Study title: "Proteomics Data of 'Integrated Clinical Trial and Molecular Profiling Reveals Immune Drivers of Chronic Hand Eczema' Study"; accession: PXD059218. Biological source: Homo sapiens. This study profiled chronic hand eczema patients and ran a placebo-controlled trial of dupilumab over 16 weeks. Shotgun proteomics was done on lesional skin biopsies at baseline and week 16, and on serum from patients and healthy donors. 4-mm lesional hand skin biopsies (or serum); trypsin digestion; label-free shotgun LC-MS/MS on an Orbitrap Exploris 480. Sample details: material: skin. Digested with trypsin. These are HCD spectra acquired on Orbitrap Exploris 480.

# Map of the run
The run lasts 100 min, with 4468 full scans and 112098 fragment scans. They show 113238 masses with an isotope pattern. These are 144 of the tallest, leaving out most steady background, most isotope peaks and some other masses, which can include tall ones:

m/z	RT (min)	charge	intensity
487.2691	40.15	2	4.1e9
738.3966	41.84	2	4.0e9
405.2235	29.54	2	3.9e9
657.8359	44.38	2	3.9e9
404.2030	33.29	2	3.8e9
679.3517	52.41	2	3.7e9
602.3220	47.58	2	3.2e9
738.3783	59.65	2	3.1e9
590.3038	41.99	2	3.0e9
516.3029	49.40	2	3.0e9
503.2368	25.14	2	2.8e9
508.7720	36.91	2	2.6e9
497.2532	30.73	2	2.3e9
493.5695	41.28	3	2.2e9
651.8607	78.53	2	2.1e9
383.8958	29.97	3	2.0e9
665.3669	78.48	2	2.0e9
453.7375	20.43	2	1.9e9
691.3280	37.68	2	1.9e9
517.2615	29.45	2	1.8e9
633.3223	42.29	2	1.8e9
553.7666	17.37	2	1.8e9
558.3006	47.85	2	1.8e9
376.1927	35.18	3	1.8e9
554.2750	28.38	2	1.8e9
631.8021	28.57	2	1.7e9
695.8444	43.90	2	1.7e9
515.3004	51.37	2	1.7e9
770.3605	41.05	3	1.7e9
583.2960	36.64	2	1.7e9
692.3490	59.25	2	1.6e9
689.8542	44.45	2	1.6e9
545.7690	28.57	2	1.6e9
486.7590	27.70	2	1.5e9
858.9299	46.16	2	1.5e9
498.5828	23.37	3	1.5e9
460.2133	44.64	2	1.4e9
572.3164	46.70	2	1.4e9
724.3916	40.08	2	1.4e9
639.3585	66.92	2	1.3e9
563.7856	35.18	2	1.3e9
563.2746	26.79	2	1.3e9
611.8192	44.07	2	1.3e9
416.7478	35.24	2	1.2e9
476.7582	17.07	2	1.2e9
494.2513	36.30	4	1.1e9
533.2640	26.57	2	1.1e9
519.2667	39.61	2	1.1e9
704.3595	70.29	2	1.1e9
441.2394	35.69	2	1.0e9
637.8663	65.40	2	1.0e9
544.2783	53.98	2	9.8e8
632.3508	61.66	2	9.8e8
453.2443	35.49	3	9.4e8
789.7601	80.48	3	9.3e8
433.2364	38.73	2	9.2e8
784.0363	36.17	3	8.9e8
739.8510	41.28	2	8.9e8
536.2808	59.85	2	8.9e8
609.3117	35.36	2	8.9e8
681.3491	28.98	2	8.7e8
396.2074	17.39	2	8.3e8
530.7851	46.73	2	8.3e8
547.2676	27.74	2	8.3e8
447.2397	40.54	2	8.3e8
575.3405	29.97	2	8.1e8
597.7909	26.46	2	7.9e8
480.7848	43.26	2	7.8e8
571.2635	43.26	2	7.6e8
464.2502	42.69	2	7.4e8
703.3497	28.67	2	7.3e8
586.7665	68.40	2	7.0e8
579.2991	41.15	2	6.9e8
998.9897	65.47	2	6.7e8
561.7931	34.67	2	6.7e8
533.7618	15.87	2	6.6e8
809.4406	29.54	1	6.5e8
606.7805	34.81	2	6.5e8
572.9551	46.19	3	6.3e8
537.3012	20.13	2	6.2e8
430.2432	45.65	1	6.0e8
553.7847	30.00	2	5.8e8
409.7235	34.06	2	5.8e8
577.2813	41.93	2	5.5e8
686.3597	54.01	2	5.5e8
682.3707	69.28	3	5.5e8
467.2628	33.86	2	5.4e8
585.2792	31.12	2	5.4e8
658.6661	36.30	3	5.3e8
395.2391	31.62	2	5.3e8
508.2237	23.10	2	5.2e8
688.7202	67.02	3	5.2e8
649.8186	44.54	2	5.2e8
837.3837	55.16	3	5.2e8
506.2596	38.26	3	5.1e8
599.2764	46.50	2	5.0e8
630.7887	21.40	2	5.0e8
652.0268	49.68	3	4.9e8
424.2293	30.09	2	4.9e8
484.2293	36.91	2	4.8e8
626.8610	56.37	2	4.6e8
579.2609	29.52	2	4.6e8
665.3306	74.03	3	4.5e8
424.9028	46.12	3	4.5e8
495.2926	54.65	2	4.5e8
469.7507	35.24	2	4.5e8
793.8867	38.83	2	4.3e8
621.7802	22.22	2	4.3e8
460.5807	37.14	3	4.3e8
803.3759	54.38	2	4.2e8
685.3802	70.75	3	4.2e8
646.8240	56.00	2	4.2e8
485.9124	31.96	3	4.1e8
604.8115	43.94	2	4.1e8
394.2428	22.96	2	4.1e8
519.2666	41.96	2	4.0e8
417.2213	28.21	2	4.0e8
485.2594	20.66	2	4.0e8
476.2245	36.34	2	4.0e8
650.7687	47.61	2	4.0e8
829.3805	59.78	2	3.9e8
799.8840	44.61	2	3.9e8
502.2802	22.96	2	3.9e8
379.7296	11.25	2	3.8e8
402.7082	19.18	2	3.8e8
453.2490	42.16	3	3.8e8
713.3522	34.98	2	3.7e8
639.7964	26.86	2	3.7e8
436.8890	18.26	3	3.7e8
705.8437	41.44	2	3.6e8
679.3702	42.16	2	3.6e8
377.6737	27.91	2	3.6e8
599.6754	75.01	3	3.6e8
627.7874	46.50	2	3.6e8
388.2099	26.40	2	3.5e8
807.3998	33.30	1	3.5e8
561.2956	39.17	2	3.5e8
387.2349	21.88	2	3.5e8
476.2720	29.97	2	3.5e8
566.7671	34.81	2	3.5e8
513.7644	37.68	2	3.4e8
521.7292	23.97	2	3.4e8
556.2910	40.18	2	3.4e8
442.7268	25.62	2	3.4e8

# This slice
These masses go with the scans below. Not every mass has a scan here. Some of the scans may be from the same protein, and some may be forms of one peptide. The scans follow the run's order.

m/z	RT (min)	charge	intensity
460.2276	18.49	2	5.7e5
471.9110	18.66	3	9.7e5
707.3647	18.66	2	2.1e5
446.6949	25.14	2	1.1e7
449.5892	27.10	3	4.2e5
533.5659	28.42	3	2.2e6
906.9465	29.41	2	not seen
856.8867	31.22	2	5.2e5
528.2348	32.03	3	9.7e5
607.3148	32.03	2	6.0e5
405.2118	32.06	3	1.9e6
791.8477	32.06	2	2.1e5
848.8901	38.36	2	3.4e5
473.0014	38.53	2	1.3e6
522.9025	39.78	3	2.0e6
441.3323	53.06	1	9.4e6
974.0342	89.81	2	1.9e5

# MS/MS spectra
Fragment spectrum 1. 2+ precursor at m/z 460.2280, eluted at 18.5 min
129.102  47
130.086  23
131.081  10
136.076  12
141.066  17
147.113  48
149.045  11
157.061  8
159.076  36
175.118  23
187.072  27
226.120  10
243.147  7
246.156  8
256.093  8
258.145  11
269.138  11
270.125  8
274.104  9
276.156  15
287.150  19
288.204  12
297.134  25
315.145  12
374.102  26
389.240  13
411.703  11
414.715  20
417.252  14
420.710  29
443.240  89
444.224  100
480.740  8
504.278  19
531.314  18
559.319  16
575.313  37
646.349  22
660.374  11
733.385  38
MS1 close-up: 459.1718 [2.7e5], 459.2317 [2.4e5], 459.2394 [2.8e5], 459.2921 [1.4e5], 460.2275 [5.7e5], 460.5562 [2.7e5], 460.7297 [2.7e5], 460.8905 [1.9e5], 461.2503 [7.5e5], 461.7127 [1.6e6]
Peak assignments: 175.118 [y1]; 288.204 [y2]; 417.252 [y3]; 504.278 [y4]; 575.313 [y5]; 646.349 [y6]; 733.385 [y7]; 187.072 [b2]; 274.104 [b3]; 256.093 [b3-H2O]; 159.076 [a2]
Rank 1: GESAASEIR (0.99)

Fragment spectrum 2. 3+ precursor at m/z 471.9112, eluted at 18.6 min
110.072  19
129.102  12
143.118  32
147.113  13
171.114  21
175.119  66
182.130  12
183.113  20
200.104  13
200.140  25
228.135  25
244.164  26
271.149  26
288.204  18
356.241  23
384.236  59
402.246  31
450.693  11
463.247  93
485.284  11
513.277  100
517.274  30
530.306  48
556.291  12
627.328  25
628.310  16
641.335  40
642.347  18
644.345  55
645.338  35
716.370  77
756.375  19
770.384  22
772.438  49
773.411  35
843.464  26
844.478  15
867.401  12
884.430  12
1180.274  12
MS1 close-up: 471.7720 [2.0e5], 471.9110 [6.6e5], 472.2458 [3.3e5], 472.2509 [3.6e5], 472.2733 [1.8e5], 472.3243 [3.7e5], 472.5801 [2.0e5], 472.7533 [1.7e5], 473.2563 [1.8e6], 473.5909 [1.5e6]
Peak assignments: 175.119 [y1]; 288.204 [y2]; 402.246 [y3]; 530.306 [y4]; 644.345 [y5]; 271.149 [b2]; 384.236 [b3]; 513.277 [b4]; 641.335 [b5]; 770.384 [b6]; 884.430 [b7]; 627.328 [y5-NH3]; 756.375 [y6-NH3]; 867.401 [b7-NH3]; 356.241 [a3]; 485.284 [a4]; 200.140 [int. NL-CO]; 228.135 [int. NL]
Rank 1: RNLEQENQNLR (0.99)

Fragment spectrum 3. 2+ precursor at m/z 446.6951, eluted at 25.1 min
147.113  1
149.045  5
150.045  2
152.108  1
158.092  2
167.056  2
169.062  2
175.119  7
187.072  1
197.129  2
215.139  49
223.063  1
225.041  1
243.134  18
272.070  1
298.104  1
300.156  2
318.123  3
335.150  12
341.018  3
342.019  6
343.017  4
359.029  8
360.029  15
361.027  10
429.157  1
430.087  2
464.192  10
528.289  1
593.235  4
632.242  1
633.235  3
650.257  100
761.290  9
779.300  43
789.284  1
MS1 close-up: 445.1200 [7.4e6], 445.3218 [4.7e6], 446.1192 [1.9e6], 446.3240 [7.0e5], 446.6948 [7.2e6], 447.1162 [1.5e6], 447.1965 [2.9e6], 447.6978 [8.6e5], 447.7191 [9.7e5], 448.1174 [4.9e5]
Peak assignments: 175.119 [y1]; 593.235 [y5]; 779.300 [y7]; 300.156 [b3]; 158.092 [y1-NH3]; 761.290 [y7-H2O]
Rank 1: LADDGMDR (0.80)

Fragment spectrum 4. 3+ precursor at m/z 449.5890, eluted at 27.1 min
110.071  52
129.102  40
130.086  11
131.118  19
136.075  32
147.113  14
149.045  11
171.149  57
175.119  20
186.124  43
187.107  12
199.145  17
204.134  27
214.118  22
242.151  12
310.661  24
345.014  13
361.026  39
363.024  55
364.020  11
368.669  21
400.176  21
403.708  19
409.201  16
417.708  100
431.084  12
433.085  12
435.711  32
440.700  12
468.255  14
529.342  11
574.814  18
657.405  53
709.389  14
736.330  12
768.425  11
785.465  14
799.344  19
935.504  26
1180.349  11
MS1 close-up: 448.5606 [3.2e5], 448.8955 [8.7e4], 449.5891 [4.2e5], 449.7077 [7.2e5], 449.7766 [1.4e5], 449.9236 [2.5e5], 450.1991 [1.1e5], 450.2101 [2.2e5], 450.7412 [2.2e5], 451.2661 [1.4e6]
Peak assignments: 147.113 [y1]; 204.134 [y2]; 935.504 [y9]; 468.255 [y9^2]; 574.814 [y11^2]; 199.145 [b2]; 129.102 [y1-H2O]; 130.086 [y1-NH3]; 186.124 [y2-H2O]; 187.107 [y2-NH3]; 171.149 [a2]; 110.071 [H immonium]
Rank 1: VVNVSSVAHHIGK (0.90)

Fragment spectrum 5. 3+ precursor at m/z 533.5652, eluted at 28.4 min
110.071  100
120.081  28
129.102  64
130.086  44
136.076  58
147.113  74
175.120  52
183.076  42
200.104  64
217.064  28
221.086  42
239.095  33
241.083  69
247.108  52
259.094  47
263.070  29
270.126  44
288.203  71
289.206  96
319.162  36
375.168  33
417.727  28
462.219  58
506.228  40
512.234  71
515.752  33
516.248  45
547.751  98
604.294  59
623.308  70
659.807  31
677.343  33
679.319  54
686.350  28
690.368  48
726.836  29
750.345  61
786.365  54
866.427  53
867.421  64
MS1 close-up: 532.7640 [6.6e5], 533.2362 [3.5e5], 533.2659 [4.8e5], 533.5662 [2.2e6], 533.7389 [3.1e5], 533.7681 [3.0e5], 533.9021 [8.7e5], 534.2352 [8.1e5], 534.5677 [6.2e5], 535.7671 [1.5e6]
Peak assignments: 147.113 [y1]; 623.308 [y5]; 786.365 [y6]; 462.219 [y7^2]; 547.751 [y9^2]; 604.294 [y10^2]; 263.070 [b2]; 129.102 [y1-H2O]; 130.086 [y1-NH3]; 515.752 [y9-CH4SO^2]; 659.807 [y11-H2O^2]; 512.234 [prec-CH4SO^3]; 110.071 [H immonium]; 136.076 [Y immonium]
Rank 1: M[+15.9949]DEIGNHYTEM[+15.9949]VK (0.99)

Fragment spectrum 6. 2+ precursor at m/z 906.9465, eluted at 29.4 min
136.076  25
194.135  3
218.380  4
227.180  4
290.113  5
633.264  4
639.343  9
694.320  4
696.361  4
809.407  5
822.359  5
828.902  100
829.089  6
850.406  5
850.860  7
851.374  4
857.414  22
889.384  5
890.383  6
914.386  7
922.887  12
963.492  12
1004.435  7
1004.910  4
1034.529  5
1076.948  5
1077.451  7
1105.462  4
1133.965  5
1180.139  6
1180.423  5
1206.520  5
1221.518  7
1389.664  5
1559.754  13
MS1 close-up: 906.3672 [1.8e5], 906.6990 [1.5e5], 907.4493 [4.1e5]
Peak assignments: 850.406 [b7]; 963.492 [b8]; 136.076 [Y immonium]
Rank 1: YDNLSRTIM[+15.9949]ASIQER (0.60)

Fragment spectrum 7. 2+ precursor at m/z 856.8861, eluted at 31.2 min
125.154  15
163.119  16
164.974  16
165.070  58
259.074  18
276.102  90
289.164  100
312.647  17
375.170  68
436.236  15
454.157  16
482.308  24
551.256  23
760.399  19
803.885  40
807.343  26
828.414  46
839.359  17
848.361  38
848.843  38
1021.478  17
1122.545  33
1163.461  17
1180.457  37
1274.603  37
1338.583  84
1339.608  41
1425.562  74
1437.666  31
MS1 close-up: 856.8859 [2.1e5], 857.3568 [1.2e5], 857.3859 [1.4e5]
Peak assignments: 760.399 [y7]; 1021.478 [y9]; 1338.583 [y12]; 1437.666 [y13]; 276.102 [b2]; 375.170 [b3]; 1274.603 [y12-CH4SO]; 259.074 [b2-NH3]; 848.361 [prec-NH3^2]
Rank 1: M[+15.9949]QVSETC[+57.0215]TGPM[+15.9949]LQAK (0.90)

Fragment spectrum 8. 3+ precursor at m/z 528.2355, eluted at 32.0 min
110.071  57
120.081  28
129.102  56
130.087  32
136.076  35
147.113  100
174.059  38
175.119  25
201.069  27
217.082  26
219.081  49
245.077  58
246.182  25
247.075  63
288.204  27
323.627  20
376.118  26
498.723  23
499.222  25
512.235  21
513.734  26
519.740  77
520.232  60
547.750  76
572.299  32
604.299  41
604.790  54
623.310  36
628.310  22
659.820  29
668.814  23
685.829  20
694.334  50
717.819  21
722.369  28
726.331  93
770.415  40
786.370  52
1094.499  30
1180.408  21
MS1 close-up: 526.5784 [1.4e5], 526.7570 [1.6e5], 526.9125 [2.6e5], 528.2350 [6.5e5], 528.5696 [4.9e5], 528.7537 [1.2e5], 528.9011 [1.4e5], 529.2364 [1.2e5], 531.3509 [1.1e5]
Against scan 5, the neutral mass is about 15.99 Da lighter. The peaks in common include that scan's y1, y5, y6, y9^2 and y10^2. Moved by the same mass: that scan's b2 to 247.075.
Peak assignments: 147.113 [y1]; 246.182 [y2]; 623.310 [y5]; 786.370 [y6]; 1094.499 [y9]; 547.750 [y9^2]; 604.299 [y10^2]; 668.814 [y11^2]; 726.331 [y12^2]; 247.075 [b2]; 376.118 [b3]; 129.102 [y1-H2O]; 130.087 [y1-NH3]; 722.369 [y6-CH4SO]; 572.299 [y10-CH4SO^2]; 694.334 [y12-CH4SO^2]; 717.819 [y12-NH3^2]; 219.081 [a2]; 217.082 [int. DE-CO]; 245.077 [int. DE]; 110.071 [H immonium]; 136.076 [Y immonium]
Rank 1: MDEIGNHYTEM[+15.9949]VK (0.99)

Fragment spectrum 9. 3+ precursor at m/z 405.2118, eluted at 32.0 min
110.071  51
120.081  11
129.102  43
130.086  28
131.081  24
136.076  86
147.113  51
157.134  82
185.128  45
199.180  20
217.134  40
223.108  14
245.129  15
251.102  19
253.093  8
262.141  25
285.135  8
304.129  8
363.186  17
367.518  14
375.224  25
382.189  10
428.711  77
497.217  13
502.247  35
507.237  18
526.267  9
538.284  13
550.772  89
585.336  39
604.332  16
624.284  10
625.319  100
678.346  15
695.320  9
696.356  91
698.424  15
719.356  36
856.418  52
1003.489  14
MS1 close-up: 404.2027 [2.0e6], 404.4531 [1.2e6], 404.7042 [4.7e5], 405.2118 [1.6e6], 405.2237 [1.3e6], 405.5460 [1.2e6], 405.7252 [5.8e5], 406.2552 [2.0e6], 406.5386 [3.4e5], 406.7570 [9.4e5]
Peak assignments: 147.113 [y1]; 363.186 [y3]; 604.332 [y5]; 719.356 [y6]; 856.418 [y7]; 428.711 [y7^2]; 1003.489 [y8]; 502.247 [y8^2]; 550.772 [y9^2]; 367.518 [y9^3]; 129.102 [y1-H2O]; 130.086 [y1-NH3]; 382.189 [int. PFH]; 497.217 [int. PFHD]; 110.071 [H immonium]; 120.081 [F immonium]
Rank 1: IPFHDLQSEK (0.99)
Apparently also in the isolation window: LASYLDK [z=2] - 185.128 [b2]; 262.141 [y2]; 375.224 [y3]; 538.284 [y4]; 625.319 [y5]; 696.356 [y6]

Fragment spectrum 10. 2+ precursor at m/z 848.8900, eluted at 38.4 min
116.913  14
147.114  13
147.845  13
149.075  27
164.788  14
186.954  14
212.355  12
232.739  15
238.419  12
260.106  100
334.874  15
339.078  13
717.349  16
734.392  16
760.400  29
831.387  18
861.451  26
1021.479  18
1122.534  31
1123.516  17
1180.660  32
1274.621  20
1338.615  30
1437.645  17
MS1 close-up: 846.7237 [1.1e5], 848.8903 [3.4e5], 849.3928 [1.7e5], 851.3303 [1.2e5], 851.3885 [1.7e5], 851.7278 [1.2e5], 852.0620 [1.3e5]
Compared with scan 7, the neutral mass is about 15.99 Da lighter. The peaks in common include scan 7's y7, y9 and y13. Shifted by that mass: scan 7's b2 to 260.106.
Peak assignments: 147.114 [y1]; 760.400 [y7]; 861.451 [y8]; 1021.479 [y9]; 1122.534 [y10]; 1338.615 [y12]; 1437.645 [y13]; 260.106 [b2]
Rank 1: MQVSETC[+57.0215]TGPM[+15.9949]LQAK (0.99)

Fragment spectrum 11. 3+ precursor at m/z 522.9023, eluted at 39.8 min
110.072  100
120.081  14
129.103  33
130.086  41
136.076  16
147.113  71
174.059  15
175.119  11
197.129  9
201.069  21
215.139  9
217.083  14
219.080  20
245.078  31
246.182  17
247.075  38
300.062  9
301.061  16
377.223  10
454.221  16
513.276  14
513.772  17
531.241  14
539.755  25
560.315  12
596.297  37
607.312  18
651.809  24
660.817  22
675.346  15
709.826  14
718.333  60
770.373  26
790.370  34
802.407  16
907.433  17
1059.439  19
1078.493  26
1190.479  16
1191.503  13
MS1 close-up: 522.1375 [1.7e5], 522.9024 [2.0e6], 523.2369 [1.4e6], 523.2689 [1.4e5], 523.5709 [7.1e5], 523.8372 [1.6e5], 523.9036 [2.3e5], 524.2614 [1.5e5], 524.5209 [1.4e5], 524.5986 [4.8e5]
Relative to scan 8, this peptide measures about 16.00 Da lighter. Shared peaks include scan 8's b2, y1 and y2. Moved by the same mass, divided by the ion's charge: that scan's y5 to 607.312, y6 to 770.373, y9 to 1078.493, y9^2 to 539.755, y10^2 to 596.297.
Peak assignments: 147.113 [y1]; 246.182 [y2]; 377.223 [y3]; 607.312 [y5]; 770.373 [y6]; 907.433 [y7]; 454.221 [y7^2]; 1078.493 [y9]; 539.755 [y9^2]; 596.297 [y10^2]; 660.817 [y11^2]; 718.333 [y12^2]; 247.075 [b2]; 1190.479 [b10]; 129.103 [y1-H2O]; 130.086 [y1-NH3]; 531.241 [y9-NH3^2]; 651.809 [y11-H2O^2]; 709.826 [y12-NH3^2]; 219.080 [a2]; 217.083 [int. DE-CO]; 245.078 [int. DE]; 110.072 [H immonium]; 136.076 [Y immonium]
Rank 1: MDEIGNHYTEMVK (0.99)

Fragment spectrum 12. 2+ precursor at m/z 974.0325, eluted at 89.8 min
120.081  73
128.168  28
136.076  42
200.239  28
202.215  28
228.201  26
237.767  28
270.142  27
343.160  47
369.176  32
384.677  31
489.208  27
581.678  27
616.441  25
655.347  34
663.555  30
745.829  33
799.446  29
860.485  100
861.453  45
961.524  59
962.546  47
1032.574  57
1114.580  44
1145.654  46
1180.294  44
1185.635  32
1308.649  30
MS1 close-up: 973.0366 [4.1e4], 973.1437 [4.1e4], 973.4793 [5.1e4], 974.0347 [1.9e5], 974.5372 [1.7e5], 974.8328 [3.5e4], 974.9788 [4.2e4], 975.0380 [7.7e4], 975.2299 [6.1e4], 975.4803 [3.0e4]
Peak assignments: 860.485 [y7]; 961.524 [y8]; 1032.574 [y9]; 1145.654 [y10]; 343.160 [b4]; 270.142 [int. ATP]; 120.081 [F immonium]
Rank 1: GGLDLAFQLATPNEIFLK (0.90)

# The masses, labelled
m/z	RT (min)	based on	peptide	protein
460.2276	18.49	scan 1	GESAASEIR	RDH12
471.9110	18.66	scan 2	RNLEQENQNLR	POF1B
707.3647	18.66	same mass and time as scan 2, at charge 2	RNLEQENQNLR	POF1B
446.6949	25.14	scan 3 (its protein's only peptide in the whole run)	LADDGMDR (uncertain)	ECM2, if the peptide is right (rests on one peptide)
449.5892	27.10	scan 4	VVNVSSVAHHIGK	RDH12
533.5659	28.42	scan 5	M[+15.9949]DEIGNHYTEM[+15.9949]VK	POF1B
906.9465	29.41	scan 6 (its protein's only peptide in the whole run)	YDNLSRTIM[+15.9949]ASIQER (uncertain)	ZDHHC8, if the peptide is right (rests on one peptide)
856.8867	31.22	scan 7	M[+15.9949]QVSETC[+57.0215]TGPM[+15.9949]LQAK	POF1B
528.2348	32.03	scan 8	MDEIGNHYTEM[+15.9949]VK	POF1B
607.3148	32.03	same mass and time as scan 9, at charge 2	IPFHDLQSEK	RDH12
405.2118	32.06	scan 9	IPFHDLQSEK	RDH12
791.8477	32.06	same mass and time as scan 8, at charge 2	MDEIGNHYTEM[+15.9949]VK	POF1B
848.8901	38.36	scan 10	MQVSETC[+57.0215]TGPM[+15.9949]LQAK	POF1B
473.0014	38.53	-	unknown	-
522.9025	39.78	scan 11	MDEIGNHYTEMVK	POF1B
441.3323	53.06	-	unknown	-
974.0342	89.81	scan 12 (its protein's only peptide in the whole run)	GGLDLAFQLATPNEIFLK	UFSP2 (rests on one peptide)

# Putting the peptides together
- Scans 1, 4 and 9: 3 peptides of Retinol dehydrogenase 12 (RDH12, Q96NR8). These scans cover residues 76-84 and 170-192 of its 316 residues.
- Scans 2, 5, 7, 8, 10 and 11: 3 peptides of Protein POF1B (POF1B, Q8WVV4). These scans cover residues 427-465 of its 589 residues.